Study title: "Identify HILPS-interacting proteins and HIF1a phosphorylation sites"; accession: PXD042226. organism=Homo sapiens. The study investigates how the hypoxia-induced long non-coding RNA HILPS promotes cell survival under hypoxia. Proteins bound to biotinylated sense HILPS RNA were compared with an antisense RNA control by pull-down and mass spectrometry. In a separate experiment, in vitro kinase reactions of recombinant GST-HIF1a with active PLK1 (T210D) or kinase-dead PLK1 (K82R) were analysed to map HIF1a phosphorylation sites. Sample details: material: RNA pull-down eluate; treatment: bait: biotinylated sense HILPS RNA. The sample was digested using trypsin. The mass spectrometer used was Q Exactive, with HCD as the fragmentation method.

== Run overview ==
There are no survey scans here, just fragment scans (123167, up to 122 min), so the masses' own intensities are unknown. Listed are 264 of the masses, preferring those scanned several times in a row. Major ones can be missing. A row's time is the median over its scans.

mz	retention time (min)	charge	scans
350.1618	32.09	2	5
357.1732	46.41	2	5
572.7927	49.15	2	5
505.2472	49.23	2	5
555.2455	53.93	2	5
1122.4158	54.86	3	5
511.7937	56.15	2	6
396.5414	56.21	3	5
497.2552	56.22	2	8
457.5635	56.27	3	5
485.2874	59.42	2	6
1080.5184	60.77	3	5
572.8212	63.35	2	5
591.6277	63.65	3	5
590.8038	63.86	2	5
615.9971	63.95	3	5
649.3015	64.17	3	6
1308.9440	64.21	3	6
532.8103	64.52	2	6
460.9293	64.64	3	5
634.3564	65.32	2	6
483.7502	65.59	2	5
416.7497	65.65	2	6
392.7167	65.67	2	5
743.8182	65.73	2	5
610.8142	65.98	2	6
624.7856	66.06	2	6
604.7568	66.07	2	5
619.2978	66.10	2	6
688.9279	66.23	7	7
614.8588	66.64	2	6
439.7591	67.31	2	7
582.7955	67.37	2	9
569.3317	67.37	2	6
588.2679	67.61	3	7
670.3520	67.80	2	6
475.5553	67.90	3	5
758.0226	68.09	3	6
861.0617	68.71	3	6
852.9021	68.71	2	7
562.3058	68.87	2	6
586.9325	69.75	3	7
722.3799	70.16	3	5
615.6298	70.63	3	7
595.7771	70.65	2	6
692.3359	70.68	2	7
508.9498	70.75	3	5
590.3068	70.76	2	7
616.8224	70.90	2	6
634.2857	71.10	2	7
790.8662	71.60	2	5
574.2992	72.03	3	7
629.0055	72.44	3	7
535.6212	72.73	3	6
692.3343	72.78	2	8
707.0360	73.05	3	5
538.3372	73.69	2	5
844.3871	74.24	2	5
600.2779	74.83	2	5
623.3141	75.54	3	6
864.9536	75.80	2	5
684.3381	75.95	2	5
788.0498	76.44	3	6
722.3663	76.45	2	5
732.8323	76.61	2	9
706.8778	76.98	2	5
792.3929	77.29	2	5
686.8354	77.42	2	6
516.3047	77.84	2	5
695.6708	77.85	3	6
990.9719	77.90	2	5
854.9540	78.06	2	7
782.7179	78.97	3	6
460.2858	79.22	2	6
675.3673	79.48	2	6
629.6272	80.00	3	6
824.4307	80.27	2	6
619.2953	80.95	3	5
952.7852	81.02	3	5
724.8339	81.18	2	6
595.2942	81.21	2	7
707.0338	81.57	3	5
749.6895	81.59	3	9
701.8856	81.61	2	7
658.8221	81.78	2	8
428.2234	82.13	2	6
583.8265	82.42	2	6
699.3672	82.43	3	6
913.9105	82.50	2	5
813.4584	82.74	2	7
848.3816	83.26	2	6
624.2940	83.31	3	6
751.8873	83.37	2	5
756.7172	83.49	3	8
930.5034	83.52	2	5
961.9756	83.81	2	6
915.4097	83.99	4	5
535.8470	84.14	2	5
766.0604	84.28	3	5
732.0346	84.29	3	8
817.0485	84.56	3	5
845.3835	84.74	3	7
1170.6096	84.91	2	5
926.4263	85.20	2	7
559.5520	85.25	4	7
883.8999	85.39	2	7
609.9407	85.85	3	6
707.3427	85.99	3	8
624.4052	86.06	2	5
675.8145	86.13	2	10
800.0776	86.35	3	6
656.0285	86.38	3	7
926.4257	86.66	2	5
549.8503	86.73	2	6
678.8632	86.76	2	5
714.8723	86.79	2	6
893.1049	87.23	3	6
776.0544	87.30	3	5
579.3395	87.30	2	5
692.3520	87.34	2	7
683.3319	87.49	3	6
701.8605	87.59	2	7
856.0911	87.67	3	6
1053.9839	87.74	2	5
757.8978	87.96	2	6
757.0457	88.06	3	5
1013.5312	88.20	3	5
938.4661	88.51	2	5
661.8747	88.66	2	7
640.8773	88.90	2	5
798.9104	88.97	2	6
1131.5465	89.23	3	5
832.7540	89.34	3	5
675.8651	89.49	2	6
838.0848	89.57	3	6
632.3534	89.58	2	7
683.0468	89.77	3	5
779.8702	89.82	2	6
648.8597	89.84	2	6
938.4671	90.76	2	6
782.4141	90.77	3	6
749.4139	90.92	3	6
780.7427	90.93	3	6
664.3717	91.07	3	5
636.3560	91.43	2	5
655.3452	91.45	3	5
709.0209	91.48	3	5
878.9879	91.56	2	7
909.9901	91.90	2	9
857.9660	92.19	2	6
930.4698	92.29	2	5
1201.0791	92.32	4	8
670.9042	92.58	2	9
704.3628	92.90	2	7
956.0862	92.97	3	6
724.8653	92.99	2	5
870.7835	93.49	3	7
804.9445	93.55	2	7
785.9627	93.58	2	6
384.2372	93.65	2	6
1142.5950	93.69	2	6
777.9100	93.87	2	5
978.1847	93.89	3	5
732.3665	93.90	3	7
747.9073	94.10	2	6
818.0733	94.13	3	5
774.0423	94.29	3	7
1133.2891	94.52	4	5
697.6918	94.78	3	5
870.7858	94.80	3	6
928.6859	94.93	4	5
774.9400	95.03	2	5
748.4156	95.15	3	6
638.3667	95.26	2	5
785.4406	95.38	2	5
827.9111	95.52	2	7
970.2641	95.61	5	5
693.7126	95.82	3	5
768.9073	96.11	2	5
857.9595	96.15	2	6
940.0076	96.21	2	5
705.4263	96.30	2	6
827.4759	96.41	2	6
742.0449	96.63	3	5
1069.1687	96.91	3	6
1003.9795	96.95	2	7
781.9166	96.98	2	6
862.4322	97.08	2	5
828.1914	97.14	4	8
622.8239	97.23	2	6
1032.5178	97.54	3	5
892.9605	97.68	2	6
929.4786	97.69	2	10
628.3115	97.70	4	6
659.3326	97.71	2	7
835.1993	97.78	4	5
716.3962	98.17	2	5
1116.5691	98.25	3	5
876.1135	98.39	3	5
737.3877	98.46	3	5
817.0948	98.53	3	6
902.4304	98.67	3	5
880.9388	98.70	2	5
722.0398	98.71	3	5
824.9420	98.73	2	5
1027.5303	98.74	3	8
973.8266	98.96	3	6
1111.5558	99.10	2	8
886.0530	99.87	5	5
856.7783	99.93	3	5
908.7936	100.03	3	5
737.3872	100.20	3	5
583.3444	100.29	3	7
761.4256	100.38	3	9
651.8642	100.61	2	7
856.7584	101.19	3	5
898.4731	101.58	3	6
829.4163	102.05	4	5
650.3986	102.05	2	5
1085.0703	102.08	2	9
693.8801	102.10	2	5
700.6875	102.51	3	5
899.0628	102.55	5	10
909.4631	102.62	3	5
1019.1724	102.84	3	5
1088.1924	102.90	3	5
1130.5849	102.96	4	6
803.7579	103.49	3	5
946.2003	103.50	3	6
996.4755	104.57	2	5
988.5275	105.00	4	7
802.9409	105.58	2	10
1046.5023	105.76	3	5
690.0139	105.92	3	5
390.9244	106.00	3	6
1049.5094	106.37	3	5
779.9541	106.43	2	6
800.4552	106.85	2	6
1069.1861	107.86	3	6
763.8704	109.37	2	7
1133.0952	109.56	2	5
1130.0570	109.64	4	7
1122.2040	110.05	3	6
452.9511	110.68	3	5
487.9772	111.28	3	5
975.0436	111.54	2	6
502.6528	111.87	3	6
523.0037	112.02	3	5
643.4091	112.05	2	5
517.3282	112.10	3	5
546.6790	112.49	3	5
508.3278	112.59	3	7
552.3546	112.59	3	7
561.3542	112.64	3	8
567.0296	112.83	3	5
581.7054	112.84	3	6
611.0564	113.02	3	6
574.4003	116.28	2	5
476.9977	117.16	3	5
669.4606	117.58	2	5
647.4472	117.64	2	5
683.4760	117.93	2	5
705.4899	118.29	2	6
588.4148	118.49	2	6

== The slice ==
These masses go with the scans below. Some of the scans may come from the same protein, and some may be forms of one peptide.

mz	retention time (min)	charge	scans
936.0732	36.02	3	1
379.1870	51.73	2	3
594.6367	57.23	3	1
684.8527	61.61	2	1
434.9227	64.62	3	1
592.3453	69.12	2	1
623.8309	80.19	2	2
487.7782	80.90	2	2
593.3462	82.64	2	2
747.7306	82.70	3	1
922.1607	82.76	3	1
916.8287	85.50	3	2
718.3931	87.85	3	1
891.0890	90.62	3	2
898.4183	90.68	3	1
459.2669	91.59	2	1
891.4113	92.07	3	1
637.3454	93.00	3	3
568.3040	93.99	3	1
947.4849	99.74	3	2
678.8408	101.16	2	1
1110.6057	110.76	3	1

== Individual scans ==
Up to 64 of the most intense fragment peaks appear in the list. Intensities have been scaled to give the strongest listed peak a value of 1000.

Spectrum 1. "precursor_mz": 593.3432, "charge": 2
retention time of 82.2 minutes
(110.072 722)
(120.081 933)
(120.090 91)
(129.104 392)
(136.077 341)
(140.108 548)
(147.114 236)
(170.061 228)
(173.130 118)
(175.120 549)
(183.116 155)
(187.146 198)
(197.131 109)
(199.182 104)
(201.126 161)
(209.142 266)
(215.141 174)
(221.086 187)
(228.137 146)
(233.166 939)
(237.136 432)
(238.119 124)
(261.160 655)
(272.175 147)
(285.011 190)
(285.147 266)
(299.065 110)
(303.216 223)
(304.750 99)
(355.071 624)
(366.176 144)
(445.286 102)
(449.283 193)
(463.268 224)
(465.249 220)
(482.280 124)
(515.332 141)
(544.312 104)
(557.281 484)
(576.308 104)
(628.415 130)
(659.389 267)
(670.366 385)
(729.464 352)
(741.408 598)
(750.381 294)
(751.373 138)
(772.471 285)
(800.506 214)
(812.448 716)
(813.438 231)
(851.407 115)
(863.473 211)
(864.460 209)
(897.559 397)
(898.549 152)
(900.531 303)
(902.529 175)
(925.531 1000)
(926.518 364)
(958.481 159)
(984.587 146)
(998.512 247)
Labelled peaks: 175.12 (y1), 557.28 (y5), 670.37 (y6), 741.41 (y7), 812.45 (y8), 925.53 (y9), 463.27 (y9++), 261.16 (b2), 445.29 (b4), 233.17 (a2), 110.07 (immonium H), 120.08 (immonium F)
Suggested sequence: FILAALSASHR
Certainty: near certain
Lower-ranked matches: n/a
Protein: Headcase protein homolog (HECA, Q9UBI9)

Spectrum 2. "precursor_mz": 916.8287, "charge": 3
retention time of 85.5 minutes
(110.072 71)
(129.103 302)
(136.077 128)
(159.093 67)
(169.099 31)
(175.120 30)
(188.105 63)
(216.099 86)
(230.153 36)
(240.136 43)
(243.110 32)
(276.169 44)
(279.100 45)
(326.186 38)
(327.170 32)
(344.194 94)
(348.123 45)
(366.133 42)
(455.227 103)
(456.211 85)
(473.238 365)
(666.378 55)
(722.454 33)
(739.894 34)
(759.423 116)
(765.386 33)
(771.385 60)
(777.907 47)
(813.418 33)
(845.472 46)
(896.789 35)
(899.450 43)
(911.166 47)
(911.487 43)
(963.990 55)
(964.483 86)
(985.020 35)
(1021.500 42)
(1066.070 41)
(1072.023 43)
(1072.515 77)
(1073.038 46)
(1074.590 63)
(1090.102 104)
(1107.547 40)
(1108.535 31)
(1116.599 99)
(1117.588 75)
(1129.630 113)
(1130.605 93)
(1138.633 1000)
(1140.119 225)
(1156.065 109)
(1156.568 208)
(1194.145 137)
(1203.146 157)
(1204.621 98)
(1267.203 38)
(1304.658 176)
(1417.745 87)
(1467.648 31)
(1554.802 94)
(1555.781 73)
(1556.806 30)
Labelled peaks: 1304.66 (y11), 1417.75 (y12), 1554.80 (y13), 777.91 (y13++), 1090.10 (y19++), 1138.63 (y20++), 1203.15 (y21++), 1267.20 (y22++), 216.10 (b2), 344.19 (b3), 473.24 (b4), 666.38 (b12++), 129.10 (y1-H2O), 1129.63 (y20-H2O++), 1194.15 (y21-H2O++), 326.19 (b3-H2O), 327.17 (b3-NH3), 455.23 (b4-H2O), 456.21 (b4-NH3), 188.11 (a2), 230.15 (int(TK)), 110.07 (immonium H)
Suggested sequence: NTKEPPLSLTIHLTSPVVREEMEK
Certainty: very likely
Lower-ranked matches: n/a
Protein: Interleukin enhancer-binding factor 3 (ILF3, Q12906)

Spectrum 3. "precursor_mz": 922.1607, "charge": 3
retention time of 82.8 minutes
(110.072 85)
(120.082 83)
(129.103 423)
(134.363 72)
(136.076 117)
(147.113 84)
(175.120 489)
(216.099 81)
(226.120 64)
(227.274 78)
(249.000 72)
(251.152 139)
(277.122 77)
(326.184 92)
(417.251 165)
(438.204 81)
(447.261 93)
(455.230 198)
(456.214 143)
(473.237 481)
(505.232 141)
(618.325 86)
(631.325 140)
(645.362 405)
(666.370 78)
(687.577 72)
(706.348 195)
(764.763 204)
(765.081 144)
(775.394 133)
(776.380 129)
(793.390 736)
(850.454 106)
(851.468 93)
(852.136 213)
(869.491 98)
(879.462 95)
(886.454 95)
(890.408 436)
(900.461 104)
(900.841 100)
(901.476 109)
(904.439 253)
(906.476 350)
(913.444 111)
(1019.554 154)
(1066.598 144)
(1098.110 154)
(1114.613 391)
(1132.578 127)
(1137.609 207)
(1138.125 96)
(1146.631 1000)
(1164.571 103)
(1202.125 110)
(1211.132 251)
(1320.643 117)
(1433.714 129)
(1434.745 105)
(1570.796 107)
Relative to scan 2, the neutral mass is about 16.00 Da heavier. Shared peaks include that scan's b2, b4 and b12++. Shifted by that mass, divided by the ion's charge: that scan's y11 to 1320.64, y12 to 1433.71, y13 to 1570.80, y19++ to 1098.11, y20++ to 1146.63.
Labelled peaks: 147.11 (y1), 1132.58 (y9), 1320.64 (y11), 1433.71 (y12), 1570.80 (y13), 1098.11 (y19++), 1146.63 (y20++), 1211.13 (y21++), 216.10 (b2), 473.24 (b4), 666.37 (b12++), 129.10 (y1-H2O), 1137.61 (y20-H2O++), 1138.13 (y20-NH3++), 1202.13 (y21-H2O++), 326.18 (b3-H2O), 455.23 (b4-H2O), 456.21 (b4-NH3), 110.07 (immonium H)
Suggested sequence: NTKEPPLSLTIHLTSPVVREEM(ox)EK
Certainty: very likely
Lower-ranked matches: n/a
Protein: Interleukin enhancer-binding factor 3 (ILF3, Q12906)

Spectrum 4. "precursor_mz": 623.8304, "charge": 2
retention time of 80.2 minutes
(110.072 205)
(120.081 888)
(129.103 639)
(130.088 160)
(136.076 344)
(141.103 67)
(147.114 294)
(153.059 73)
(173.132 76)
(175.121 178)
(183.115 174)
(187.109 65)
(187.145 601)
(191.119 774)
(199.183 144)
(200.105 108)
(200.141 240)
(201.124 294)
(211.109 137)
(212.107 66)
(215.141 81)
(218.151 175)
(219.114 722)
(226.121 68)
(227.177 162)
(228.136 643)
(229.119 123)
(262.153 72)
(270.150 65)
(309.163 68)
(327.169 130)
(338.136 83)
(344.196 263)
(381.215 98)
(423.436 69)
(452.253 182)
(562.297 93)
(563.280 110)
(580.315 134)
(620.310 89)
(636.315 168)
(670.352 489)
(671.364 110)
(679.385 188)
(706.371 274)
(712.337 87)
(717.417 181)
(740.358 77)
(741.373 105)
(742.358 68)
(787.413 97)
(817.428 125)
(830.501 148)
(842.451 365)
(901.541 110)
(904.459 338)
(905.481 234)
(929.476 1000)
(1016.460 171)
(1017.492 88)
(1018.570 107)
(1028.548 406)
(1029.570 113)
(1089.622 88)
Labelled peaks: 147.11 (y1), 218.15 (y2), 381.22 (y3), 452.25 (y4), 580.32 (y5), 679.39 (y6), 842.45 (y7), 929.48 (y8), 1028.55 (y9), 219.11 (b2), 129.10 (y1-H2O), 130.09 (y1-NH3), 200.14 (y2-H2O), 201.12 (y2-NH3), 563.28 (y5-NH3), 191.12 (a2), 187.11 (int(VS)), 200.11 (int(QA)), 228.14 (int(VQ)), 120.08 (immonium F), 136.08 (immonium Y)
Suggested sequence: AFVSYVQAYAK
Certainty: near certain
Lower-ranked matches: n/a
Protein: ATP-dependent RNA helicase DDX55 (DDX55, Q8NHQ9)

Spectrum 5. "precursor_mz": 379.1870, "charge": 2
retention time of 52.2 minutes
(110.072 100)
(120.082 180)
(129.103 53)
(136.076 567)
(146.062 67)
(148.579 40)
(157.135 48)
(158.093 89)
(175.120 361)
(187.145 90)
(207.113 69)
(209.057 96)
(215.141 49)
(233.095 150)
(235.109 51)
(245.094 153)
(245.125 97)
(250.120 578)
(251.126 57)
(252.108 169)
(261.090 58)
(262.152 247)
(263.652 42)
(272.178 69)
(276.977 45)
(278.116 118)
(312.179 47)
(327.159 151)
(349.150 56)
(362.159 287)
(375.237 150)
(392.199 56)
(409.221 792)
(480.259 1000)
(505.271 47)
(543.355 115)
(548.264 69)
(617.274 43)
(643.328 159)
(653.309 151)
Labelled peaks: 175.12 (y1), 409.22 (y3), 480.26 (y4), 643.33 (y5), 278.12 (b3), 349.15 (b4), 158.09 (y1-NH3), 392.20 (y3-NH3), 250.12 (a3), 207.11 (int(YA-CO)), 235.11 (int(YA)), 136.08 (immonium Y)
Suggested sequence: GGYAAYR
Certainty: very likely
Lower-ranked matches: n/a
Protein: RNA binding protein fox-1 homolog 1 (RBFOX1, Q9NWB1) (or a close relative)

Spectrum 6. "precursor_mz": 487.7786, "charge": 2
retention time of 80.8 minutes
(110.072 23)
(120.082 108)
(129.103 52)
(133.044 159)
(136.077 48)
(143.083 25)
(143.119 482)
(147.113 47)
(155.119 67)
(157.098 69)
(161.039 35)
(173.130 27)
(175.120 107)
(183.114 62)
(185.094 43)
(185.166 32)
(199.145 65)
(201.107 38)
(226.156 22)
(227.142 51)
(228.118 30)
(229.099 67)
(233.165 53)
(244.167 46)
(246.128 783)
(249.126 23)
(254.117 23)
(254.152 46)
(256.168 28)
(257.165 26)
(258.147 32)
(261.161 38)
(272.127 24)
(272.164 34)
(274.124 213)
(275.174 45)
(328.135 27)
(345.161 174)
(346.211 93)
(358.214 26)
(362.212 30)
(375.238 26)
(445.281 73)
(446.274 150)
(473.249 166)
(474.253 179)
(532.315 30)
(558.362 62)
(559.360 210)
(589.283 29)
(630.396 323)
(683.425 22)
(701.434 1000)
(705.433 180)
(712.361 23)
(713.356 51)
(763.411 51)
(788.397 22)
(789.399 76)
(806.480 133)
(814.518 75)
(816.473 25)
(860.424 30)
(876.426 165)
Labelled peaks: 175.12 (y1), 375.24 (y3), 446.27 (y4), 559.36 (y5), 630.40 (y6), 701.43 (y7), 814.52 (y8), 274.12 (b2), 345.16 (b3), 358.21 (y3-NH3), 683.43 (y7-H2O), 133.04 (a1), 246.13 (a2), 143.08 (int(AA)), 254.15 (int(LAS-H2O)), 256.17 (int(LAA)), 272.16 (int(LAS))
Suggested sequence: C(cam)LAALASLR
Certainty: near certain
Lower-ranked matches: n/a
Protein: Interleukin enhancer-binding factor 3 (ILF3, Q12906)

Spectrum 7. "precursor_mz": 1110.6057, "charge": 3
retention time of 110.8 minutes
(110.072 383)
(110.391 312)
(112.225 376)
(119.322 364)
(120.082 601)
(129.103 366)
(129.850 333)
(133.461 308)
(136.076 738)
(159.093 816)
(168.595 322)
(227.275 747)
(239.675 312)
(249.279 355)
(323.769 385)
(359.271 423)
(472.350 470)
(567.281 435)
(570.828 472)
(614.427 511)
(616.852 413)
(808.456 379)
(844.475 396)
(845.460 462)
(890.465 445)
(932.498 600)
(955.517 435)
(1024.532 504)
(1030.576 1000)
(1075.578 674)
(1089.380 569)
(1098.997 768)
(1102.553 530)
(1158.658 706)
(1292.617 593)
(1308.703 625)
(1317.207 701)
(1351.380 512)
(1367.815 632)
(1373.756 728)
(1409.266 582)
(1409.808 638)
Labelled peaks: 359.27 (y3), 472.35 (y4), 614.43 (y6), 844.48 (y8), 1030.58 (y10), 1158.66 (y11), 1075.58 (y19++), 1317.21 (y24++), 1373.76 (y25++), 1409.27 (y26++), 129.10 (y1-H2O), 570.83 (y11-H2O++), 1308.70 (y24-NH3++), 567.28 (b6-NH3), 136.08 (immonium Y)
Suggested sequence: VADNLAIQ(deam)LAAVTEDKYEILQSVDDAAIVIK
Certainty: likely
Lower-ranked matches: n/a
Protein: Interleukin enhancer-binding factor 3 (ILF3, Q12906), if the peptide is right

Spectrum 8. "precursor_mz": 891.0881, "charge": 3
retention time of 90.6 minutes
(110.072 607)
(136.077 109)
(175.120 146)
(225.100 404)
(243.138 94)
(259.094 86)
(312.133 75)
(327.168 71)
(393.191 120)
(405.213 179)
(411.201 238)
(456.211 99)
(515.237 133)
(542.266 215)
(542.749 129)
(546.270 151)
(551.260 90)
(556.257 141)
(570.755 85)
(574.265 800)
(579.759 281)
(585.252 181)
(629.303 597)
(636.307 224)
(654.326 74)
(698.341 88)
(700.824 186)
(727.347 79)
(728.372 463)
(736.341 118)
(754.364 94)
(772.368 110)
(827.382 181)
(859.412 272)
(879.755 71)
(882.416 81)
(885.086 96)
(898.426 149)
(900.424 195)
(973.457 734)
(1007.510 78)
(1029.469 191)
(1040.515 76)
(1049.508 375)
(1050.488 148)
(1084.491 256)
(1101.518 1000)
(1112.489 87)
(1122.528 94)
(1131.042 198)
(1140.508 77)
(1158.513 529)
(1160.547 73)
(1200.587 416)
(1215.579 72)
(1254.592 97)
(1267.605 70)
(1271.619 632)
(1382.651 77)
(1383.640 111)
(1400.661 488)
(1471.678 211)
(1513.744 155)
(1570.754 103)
Labelled peaks: 175.12 (y1), 405.21 (y3), 542.27 (y4), 629.30 (y5), 728.37 (y6), 859.41 (y7), 973.46 (y8), 1101.52 (y9), 551.26 (y9++), 1200.59 (y10), 1271.62 (y11), 1400.66 (y12), 1513.74 (y13), 1049.51 (y18++), 1131.04 (y19++), 1267.61 (y22++), 225.10 (b2), 312.13 (b3), 411.20 (b4), 574.27 (b5), 772.37 (b7), 900.42 (b8), 1029.47 (b9), 515.24 (b9++), 1158.51 (b10), 579.76 (b10++), 636.31 (b11++), 700.82 (b12++), 1471.68 (b13), 736.34 (b13++), 1570.75 (b14), 1084.49 (y9-NH3), 542.75 (y9-NH3++), 1254.59 (y11-NH3), 1382.65 (y12-H2O), 1383.64 (y12-NH3), 1122.53 (y19-NH3++), 1215.58 (y21-NH3++), 393.19 (b4-H2O), 556.26 (b5-H2O), 754.36 (b7-H2O), 882.42 (b8-H2O), 1140.51 (b10-H2O), 570.76 (b10-H2O++), 727.35 (b13-H2O++), 898.43 (b16-NH3++), 546.27 (a5), 885.09 (prec-H2O+++), 243.14 (int(EL)), 259.09 (int(EE)), 327.17 (int(PTQ)), 456.21 (int(PTQE)), 585.25 (int(PTQEE)), 698.34 (int(PTQEEL)), 110.07 (immonium H), 136.08 (immonium Y)
Suggested sequence: HSSVYPTQEELEAVQNMVSHTER
Certainty: near certain
Lower-ranked matches: n/a
Protein: Interleukin enhancer-binding factor 3 (ILF3, Q12906)

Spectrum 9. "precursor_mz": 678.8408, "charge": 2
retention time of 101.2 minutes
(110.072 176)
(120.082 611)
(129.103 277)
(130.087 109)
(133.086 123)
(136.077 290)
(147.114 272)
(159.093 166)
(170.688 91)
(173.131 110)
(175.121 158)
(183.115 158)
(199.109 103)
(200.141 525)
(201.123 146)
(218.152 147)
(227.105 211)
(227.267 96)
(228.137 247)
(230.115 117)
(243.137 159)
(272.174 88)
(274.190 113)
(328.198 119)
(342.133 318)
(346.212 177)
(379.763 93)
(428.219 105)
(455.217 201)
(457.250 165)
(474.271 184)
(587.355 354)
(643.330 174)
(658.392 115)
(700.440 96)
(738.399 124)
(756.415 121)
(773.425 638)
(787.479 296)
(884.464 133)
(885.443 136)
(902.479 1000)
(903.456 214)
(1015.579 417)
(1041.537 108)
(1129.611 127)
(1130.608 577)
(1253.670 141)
Labelled peaks: -
Suggested sequence: unassigned
A peptide near this m/z would explain some peaks: NLDLDSIIAEVR (2+), giving 175.12 (y1), 274.19 (y2), 474.27 (y4), 587.36 (y5), 700.44 (y6), 1015.58 (y9), 1130.61 (y10)

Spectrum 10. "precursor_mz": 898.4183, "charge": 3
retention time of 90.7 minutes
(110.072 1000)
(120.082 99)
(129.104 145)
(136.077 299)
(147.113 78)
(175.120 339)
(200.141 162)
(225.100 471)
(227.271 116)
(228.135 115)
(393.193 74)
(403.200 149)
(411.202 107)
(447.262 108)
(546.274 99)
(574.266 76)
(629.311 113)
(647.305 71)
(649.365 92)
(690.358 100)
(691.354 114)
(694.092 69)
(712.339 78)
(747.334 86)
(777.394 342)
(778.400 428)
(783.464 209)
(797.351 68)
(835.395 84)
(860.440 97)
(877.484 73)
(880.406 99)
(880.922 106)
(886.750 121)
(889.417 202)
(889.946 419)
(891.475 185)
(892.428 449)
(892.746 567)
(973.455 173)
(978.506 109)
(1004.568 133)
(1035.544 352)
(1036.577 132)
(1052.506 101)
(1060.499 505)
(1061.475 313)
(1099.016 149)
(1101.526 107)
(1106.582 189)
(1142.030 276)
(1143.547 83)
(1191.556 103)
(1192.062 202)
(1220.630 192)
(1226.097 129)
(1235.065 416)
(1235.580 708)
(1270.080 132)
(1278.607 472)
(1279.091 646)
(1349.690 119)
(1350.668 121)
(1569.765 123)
Labelled peaks: 175.12 (y1), 629.31 (y5), 973.46 (y8), 1101.53 (y9), 1060.50 (y18++), 1142.03 (y19++), 1191.56 (y20++), 1235.07 (y21++), 1278.61 (y22++), 225.10 (b2), 411.20 (b4), 574.27 (b5), 747.33 (b13++), 1270.08 (y22-NH3++), 393.19 (b4-H2O), 546.27 (a5), 892.43 (prec-H2O+++), 892.75 (prec-NH3+++), 110.07 (immonium H), 136.08 (immonium Y), 1192.06 (y20++ M+1)
Suggested sequence: HSSVYPTQEELEAVQNMVSHTER + a sodium ion in place of a proton (+21.982 Da) (site open)
Certainty: toss-up
Lower-ranked matches: n/a
Protein: Interleukin enhancer-binding factor 3 (ILF3, Q12906), if the peptide is right

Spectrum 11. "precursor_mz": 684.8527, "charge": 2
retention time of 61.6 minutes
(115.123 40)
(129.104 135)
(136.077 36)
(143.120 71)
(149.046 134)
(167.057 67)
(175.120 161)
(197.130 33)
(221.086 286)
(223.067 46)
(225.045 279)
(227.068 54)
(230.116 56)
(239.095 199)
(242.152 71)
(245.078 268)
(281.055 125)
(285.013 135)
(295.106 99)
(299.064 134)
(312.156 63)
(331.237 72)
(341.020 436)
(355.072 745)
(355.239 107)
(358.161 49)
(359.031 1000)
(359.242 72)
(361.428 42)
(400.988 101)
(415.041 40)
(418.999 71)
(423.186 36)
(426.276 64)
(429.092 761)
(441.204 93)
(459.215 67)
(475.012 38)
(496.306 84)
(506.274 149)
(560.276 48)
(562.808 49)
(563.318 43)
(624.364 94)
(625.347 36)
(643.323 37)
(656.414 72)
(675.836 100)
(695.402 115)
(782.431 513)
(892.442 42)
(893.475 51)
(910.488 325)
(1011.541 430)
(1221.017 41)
Labelled peaks: 175.12 (y1), 359.24 (y3), 496.31 (y4), 624.36 (y5), 695.40 (y6), 782.43 (y7), 910.49 (y8), 1011.54 (y9), 506.27 (y9++), 562.81 (y10++), 245.08 (b2), 358.16 (b3), 459.22 (b4), 893.48 (y8-NH3), 227.07 (b2-H2O), 441.20 (b4-H2O), 675.84 (prec-H2O++)
Suggested sequence: EDITQSAQHALR
Certainty: near certain
Lower-ranked matches: n/a
Protein: Interleukin enhancer-binding factor 3 (ILF3, Q12906)

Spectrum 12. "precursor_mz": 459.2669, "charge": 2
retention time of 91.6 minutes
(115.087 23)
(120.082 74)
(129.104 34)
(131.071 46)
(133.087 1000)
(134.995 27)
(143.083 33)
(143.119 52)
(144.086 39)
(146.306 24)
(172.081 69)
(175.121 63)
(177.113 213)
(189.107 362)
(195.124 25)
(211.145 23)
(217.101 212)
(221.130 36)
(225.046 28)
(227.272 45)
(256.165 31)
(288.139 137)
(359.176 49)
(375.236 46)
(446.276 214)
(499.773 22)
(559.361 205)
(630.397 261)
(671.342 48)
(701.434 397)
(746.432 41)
Compared with scan 6, this peptide measures about 57.02 Da lighter. The peaks in common include scan 6's y1, y3, y4, y5, y6 and y7. Moved by the same mass: that scan's b2 to 217.10, b3 to 288.14.
Labelled peaks: 175.12 (y1), 375.24 (y3), 446.28 (y4), 559.36 (y5), 630.40 (y6), 701.43 (y7), 217.10 (b2), 288.14 (b3), 359.18 (b4), 189.11 (a2), 115.09 (int(AA-CO)), 143.08 (int(AA)), 256.17 (int(LAA))
Suggested sequence: CLAALASLR
Certainty: near certain
Lower-ranked matches: n/a
Protein: Interleukin enhancer-binding factor 3 (ILF3, Q12906)

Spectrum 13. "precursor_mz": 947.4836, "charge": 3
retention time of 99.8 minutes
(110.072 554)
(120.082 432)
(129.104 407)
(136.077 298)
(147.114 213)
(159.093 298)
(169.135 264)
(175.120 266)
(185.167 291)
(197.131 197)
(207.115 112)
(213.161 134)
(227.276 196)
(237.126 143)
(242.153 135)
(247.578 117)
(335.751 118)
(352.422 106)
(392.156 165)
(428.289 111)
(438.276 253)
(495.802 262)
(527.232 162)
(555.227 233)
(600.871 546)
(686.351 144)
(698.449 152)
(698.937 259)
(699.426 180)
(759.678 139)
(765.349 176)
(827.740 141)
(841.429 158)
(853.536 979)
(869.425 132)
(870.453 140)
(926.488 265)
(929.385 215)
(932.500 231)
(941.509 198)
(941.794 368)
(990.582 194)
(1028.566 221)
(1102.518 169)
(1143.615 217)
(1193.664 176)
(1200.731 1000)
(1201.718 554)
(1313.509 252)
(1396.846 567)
Labelled peaks: 175.12 (y1), 853.54 (y8), 990.58 (y9), 495.80 (y9++), 1200.73 (y11), 600.87 (y11++), 1396.85 (y13), 698.94 (y13++), 1028.57 (y19++), 1143.62 (y21++), 555.23 (b4), 929.39 (b8), 1313.51 (b11-H2O), 527.23 (a4), 941.79 (prec-NH3+++), 169.14 (int(PV-CO)), 185.17 (int(VL-CO)), 197.13 (int(PV)), 213.16 (int(VL)), 242.15 (int(LGA)), 438.28 (int(PQVL)), 110.07 (immonium H), 159.09 (immonium W)
Suggested sequence: (ac)-M(ox)EHVTEGSWESLPVPLHPQVLGALR
Certainty: very likely
Lower-ranked matches: n/a
Protein: ATP-dependent RNA helicase DDX55 (DDX55, Q8NHQ9)

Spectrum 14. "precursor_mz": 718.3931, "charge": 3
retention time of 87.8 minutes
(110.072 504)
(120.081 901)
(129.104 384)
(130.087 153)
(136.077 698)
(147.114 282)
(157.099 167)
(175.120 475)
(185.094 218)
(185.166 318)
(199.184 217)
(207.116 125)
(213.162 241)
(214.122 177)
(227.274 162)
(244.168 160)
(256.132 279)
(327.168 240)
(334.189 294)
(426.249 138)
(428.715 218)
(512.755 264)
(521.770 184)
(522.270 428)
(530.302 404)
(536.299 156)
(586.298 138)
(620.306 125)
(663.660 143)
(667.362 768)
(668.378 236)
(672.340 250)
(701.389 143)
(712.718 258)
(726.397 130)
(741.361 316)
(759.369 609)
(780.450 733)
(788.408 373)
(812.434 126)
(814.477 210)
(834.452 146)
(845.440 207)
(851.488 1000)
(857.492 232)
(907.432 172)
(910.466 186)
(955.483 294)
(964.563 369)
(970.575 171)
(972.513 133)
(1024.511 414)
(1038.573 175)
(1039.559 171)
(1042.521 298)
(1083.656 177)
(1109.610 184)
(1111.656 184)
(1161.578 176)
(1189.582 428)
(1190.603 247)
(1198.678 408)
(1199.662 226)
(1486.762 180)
Labelled peaks: 175.12 (y1), 530.30 (y4), 667.36 (y5), 334.19 (y5++), 780.45 (y6), 851.49 (y7), 426.25 (y7++), 964.56 (y8), 1111.66 (y9), 1198.68 (y10), 672.34 (b6), 759.37 (b7), 428.72 (b8++), 955.48 (b9), 1042.52 (b10), 521.77 (b10++), 1189.58 (b11), 1486.76 (b14), 812.43 (b15++), 834.45 (y7-NH3), 741.36 (b7-H2O), 1024.51 (b10-H2O), 512.76 (b10-H2O++), 586.30 (b11-H2O++), 712.72 (prec-NH3+++), 157.10 (int(SP-CO)), 185.09 (int(SP)), 110.07 (immonium H), 120.08 (immonium F)
Suggested sequence: SREAIDSPVSFLALHNQIR
Certainty: near certain
Lower-ranked matches: n/a
Protein: Regulator of nonsense transcripts 1 (UPF1, Q92900)

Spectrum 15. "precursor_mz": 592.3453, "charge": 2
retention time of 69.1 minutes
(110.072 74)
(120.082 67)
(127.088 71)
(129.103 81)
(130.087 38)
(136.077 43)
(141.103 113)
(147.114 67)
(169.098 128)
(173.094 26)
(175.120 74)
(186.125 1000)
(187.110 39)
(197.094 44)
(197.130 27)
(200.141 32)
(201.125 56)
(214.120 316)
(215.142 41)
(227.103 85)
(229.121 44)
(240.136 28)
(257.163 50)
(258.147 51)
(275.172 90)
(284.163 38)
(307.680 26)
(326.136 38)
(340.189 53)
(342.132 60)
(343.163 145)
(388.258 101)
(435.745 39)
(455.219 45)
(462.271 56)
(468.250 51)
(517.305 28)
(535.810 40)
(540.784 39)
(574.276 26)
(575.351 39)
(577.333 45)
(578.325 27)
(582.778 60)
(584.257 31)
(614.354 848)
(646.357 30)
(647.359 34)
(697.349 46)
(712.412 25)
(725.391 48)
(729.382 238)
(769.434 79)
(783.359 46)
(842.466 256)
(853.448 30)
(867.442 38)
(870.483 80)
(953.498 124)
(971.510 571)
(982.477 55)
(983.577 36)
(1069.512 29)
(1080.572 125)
Labelled peaks: 175.12 (y1), 462.27 (y4), 575.35 (y5), 712.41 (y6), 769.43 (y7), 870.48 (y8), 435.75 (y8++), 983.58 (y9), 535.81 (y10++), 201.13 (b2), 257.16 (y2-NH3), 853.45 (y8-NH3), 110.07 (immonium H)
Suggested sequence: LSLTGHISTVR
Certainty: very likely
Lower-ranked matches: n/a
Protein: Pleiotropic regulator 1 (PLRG1, O43660)

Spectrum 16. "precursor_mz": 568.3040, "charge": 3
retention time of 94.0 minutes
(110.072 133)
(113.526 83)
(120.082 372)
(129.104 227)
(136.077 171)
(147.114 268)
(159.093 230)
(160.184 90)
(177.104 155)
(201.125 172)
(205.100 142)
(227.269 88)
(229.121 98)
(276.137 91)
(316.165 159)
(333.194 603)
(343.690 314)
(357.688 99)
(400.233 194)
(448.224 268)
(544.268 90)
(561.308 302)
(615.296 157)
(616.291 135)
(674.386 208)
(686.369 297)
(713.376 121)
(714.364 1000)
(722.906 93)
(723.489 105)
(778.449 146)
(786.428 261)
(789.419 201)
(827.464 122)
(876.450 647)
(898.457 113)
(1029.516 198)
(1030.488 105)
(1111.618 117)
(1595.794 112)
Labelled peaks: 147.11 (y1), 333.19 (y2), 448.22 (y3), 561.31 (y4), 674.39 (y5), 789.42 (y6), 876.45 (y7), 714.36 (b5), 357.69 (b5++), 1029.52 (b8), 129.10 (y1-H2O), 316.17 (y2-NH3), 686.37 (a5), 201.13 (int(LS)), 229.12 (int(DL)), 159.09 (immonium W)
Suggested sequence: (cam)-NRTERLSDLLDWK
Certainty: likely
Lower-ranked matches: n/a
Protein: Glycogen [starch] synthase, muscle (GYS1, P13807), if the peptide is right

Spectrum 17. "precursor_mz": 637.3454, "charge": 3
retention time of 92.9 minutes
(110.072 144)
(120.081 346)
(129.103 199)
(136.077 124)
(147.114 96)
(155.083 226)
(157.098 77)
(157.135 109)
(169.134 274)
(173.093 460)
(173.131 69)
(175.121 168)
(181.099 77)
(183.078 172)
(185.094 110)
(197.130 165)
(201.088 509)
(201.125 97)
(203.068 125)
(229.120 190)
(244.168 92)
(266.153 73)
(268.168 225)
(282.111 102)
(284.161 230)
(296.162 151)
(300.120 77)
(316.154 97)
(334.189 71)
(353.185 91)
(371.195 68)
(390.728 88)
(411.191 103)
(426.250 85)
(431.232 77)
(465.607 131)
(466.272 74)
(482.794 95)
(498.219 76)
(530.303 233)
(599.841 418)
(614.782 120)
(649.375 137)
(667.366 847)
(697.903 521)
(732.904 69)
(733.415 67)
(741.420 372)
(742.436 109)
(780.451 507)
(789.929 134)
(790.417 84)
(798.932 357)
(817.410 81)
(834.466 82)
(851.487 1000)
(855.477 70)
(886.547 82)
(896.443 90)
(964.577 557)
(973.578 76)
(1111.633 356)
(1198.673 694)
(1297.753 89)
Compared with scan 14, this peptide measures about 243.14 Da lighter. The peaks in common include that scan's y5, y5++, y6, y7, y7++, y8, y9 and y10.
Labelled peaks: 175.12 (y1), 530.30 (y4), 667.37 (y5), 334.19 (y5++), 780.45 (y6), 390.73 (y6++), 851.49 (y7), 426.25 (y7++), 964.58 (y8), 482.79 (y8++), 1111.63 (y9), 1198.67 (y10), 599.84 (y10++), 1297.75 (y11), 649.38 (y11++), 697.90 (y12++), 741.42 (y13++), 798.93 (y14++), 855.48 (y15++), 201.09 (b2), 834.47 (y7-NH3), 732.90 (y13-NH3++), 789.93 (y14-H2O++), 790.42 (y14-NH3++), 183.08 (b2-H2O), 296.16 (b3-H2O), 411.19 (b4-H2O), 498.22 (b5-H2O), 173.09 (a2), 157.10 (int(SP-CO)), 169.13 (int(PV-CO)), 185.09 (int(SP)), 197.13 (int(PV)), 201.13 (int(ID-CO)), 203.07 (int(DS)), 229.12 (int(ID)), 266.15 (int(SPV-H2O)), 282.11 (int(DSP-H2O)), 284.16 (int(SPV)), 300.12 (int(DSP)), 316.15 (int(IDS)), 371.20 (int(SPVS)), 431.23 (int(PVSF)), 110.07 (immonium H), 120.08 (immonium F)
Suggested sequence: EAIDSPVSFLALHNQIR
Certainty: near certain
Lower-ranked matches: n/a
Protein: Regulator of nonsense transcripts 1 (UPF1, Q92900)

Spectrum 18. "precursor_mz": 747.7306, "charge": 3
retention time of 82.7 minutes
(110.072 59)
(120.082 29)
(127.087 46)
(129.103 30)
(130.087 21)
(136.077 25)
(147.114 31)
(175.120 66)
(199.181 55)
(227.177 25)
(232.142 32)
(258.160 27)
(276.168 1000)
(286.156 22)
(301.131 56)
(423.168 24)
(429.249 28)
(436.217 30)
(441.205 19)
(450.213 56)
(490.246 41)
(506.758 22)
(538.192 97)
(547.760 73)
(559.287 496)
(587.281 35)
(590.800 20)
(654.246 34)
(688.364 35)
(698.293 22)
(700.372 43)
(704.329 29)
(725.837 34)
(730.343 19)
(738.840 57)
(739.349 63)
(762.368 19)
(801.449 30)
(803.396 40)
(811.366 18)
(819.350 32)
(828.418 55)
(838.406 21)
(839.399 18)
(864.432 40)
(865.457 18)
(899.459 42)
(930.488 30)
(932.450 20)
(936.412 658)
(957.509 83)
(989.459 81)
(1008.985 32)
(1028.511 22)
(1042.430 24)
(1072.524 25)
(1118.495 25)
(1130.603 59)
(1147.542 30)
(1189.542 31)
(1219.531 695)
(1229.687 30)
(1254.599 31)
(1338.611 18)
Labelled peaks: 147.11 (y1), 801.45 (y7), 930.49 (y8), 1130.60 (y10), 1229.69 (y11), 301.13 (b2), 762.37 (b6), 450.21 (b7++), 506.76 (b8++), 129.10 (y1-H2O), 130.09 (y1-NH3), 441.21 (b7-H2O++), 590.80 (b10-H2O++), 110.07 (immonium H), 120.08 (immonium F), 136.08 (immonium Y)
Suggested sequence: YHQVFSHIVSLEGQEIQVK
Certainty: very likely
Lower-ranked matches: n/a
Protein: Zinc finger CCHC domain-containing protein 8 (ZCCHC8, Q6NZY4)

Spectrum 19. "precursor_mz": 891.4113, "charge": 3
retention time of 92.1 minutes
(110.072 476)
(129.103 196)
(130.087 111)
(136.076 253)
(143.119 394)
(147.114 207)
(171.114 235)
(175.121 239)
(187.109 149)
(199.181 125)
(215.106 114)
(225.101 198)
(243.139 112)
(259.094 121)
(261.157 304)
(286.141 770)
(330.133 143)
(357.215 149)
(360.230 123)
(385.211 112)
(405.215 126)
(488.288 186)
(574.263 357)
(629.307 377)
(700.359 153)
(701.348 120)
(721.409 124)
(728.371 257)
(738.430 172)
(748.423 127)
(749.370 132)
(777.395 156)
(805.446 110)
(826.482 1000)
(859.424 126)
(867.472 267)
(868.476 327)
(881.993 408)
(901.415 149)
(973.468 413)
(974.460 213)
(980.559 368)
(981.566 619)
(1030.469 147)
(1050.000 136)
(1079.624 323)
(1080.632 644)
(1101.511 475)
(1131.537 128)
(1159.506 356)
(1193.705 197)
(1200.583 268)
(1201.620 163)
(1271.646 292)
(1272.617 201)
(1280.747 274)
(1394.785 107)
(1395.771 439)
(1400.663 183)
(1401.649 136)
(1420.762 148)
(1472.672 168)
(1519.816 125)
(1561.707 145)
Relative to scan 8, the neutral mass is about 0.97 Da heavier. The peaks in common include that scan's y5, y6, y7, y8, y9, y10, y11 and y12. Moved by the same mass, divided by the ion's charge: scan 8's b10 to 1159.51, b13 to 1472.67, y18++ to 1050.00, y19++ to 1131.54.
Labelled peaks: 175.12 (y1), 405.22 (y3), 629.31 (y5), 728.37 (y6), 859.42 (y7), 973.47 (y8), 1101.51 (y9), 1200.58 (y10), 1271.65 (y11), 1400.66 (y12), 1050.00 (y18++), 1131.54 (y19++), 225.10 (b2), 574.26 (b5), 901.42 (b8), 1030.47 (b9), 1159.51 (b10), 1401.65 (b12), 1472.67 (b13), 110.07 (immonium H), 136.08 (immonium Y)
Suggested sequence: HSSVYPTQ(deam)EELEAVQNMVSHTER
Certainty: very likely
Lower-ranked matches: n/a
Protein: Interleukin enhancer-binding factor 3 (ILF3, Q12906)

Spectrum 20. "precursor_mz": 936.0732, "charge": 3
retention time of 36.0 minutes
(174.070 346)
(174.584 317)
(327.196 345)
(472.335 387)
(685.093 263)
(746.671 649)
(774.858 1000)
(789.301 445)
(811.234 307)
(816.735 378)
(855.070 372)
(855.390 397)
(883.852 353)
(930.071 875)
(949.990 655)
Labelled peaks: -
Suggested sequence: no reliable match

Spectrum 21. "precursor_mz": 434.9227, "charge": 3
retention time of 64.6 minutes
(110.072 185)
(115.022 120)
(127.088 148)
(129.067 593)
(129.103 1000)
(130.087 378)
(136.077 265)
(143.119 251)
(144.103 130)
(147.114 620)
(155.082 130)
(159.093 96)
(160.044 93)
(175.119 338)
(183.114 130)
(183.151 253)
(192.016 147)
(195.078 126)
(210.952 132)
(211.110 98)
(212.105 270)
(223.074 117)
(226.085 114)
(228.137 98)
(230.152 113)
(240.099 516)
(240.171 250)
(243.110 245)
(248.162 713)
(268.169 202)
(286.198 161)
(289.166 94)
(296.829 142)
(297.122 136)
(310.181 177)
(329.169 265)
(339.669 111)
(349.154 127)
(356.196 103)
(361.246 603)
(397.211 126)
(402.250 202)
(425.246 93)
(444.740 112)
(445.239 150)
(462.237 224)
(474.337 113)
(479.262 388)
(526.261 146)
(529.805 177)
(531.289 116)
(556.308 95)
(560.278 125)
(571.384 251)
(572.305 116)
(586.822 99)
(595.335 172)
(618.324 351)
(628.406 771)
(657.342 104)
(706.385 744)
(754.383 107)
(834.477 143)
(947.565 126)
Labelled peaks: 147.11 (y1), 310.18 (y2), 706.39 (y6), 834.48 (y7), 947.57 (y8), 595.34 (y10++), 228.14 (b2), 356.20 (b3), 129.10 (y1-H2O), 130.09 (y1-NH3), 529.81 (y9-NH3++), 586.82 (y10-NH3++), 211.11 (b2-NH3), 268.17 (int(PGL)), 397.21 (int(PGLQ(deam))), 560.28 (int(PGLQ(deam)Y)), 136.08 (immonium Y)
Suggested sequence: LNQLKPGLQ(deam)YK
Certainty: very likely
Lower-ranked matches: n/a
Protein: Interleukin enhancer-binding factor 3 (ILF3, Q12906)

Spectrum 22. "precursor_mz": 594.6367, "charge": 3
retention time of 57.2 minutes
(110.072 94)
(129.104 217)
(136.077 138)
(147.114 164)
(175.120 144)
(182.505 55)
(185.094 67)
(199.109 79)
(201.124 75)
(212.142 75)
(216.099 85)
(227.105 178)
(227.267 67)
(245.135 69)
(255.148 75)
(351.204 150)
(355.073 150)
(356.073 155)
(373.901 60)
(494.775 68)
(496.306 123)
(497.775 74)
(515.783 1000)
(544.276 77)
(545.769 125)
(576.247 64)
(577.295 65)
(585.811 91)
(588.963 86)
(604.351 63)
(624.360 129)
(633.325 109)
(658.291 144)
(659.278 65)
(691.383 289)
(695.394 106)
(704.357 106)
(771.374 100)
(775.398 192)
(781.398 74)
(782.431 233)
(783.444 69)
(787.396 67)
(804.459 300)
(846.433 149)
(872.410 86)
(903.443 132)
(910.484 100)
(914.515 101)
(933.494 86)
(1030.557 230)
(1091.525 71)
Against scan 11, the neutral mass is about 413.20 Da heavier. Shared peaks include that scan's y1, y4, y5, y6, y7 and y8. Moved by the same mass: that scan's b2 to 658.29 (b5 here), b3 to 771.37 (b6 here), b4 to 872.41 (b7 here).
Labelled peaks: 175.12 (y1), 496.31 (y4), 624.36 (y5), 695.39 (y6), 782.43 (y7), 910.48 (y8), 658.29 (b5), 771.37 (b6), 872.41 (b7), 588.96 (prec-NH3+++), 110.07 (immonium H)
Suggested sequence: Q(deam)QREDITQSAQHALR
Certainty: toss-up
Lower-ranked matches: QQ(deam)REDITQSAQHALR, long shot
These differ only in where the modification sits.
Protein: Interleukin enhancer-binding factor 3 (ILF3, Q12906)

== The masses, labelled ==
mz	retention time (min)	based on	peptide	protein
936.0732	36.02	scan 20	no label	-
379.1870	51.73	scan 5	GGYAAYR	RBFOX1 (or a close relative)
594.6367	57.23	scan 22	Q(deam)QREDITQSAQHALR (site uncertain)	ILF3
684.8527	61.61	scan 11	EDITQSAQHALR	ILF3
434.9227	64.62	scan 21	LNQLKPGLQ(deam)YK	ILF3
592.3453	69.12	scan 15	LSLTGHISTVR	PLRG1
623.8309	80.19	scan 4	AFVSYVQAYAK	DDX55
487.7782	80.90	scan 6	C(cam)LAALASLR	ILF3
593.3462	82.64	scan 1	FILAALSASHR	HECA
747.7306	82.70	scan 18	YHQVFSHIVSLEGQEIQVK	ZCCHC8
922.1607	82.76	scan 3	NTKEPPLSLTIHLTSPVVREEM(ox)EK	ILF3
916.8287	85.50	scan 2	NTKEPPLSLTIHLTSPVVREEMEK	ILF3
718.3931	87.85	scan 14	SREAIDSPVSFLALHNQIR	UPF1
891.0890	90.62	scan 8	HSSVYPTQEELEAVQNMVSHTER	ILF3
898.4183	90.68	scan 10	HSSVYPTQEELEAVQNMVSHTER, carrying a sodium ion in place of a proton (+21.982 Da) at an undetermined site (only a guess)	ILF3, if the peptide is right
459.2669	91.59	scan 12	CLAALASLR	ILF3
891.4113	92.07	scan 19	HSSVYPTQ(deam)EELEAVQNMVSHTER	ILF3
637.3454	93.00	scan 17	EAIDSPVSFLALHNQIR	UPF1
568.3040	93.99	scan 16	(cam)-NRTERLSDLLDWK (uncertain)	GYS1, if the peptide is right
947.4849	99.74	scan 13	(ac)-M(ox)EHVTEGSWESLPVPLHPQVLGALR	DDX55
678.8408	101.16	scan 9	no label	-
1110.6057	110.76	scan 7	VADNLAIQ(deam)LAAVTEDKYEILQSVDDAAIVIK (uncertain)	ILF3, if the peptide is right

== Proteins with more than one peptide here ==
- Scans 2, 3, 6, 8, 11, 12, 19, 21 and 22: 6 peptides of Interleukin enhancer-binding factor 3 (ILF3, Q12906). These scans cover residues 18-40, 159-182, 203-211, 309-323 and 409-419 of its 894 residues. Scans 7 and 10 may belong here too.
- Scans 4 and 13: 2 peptides of ATP-dependent RNA helicase DDX55 (DDX55, Q8NHQ9). These scans cover residues 1-25 and 424-434 of its 600 residues.
- Scans 14 and 17: 2 peptides of Regulator of nonsense transcripts 1 (UPF1, Q92900). These scans cover residues 559-577 of its 1129 residues.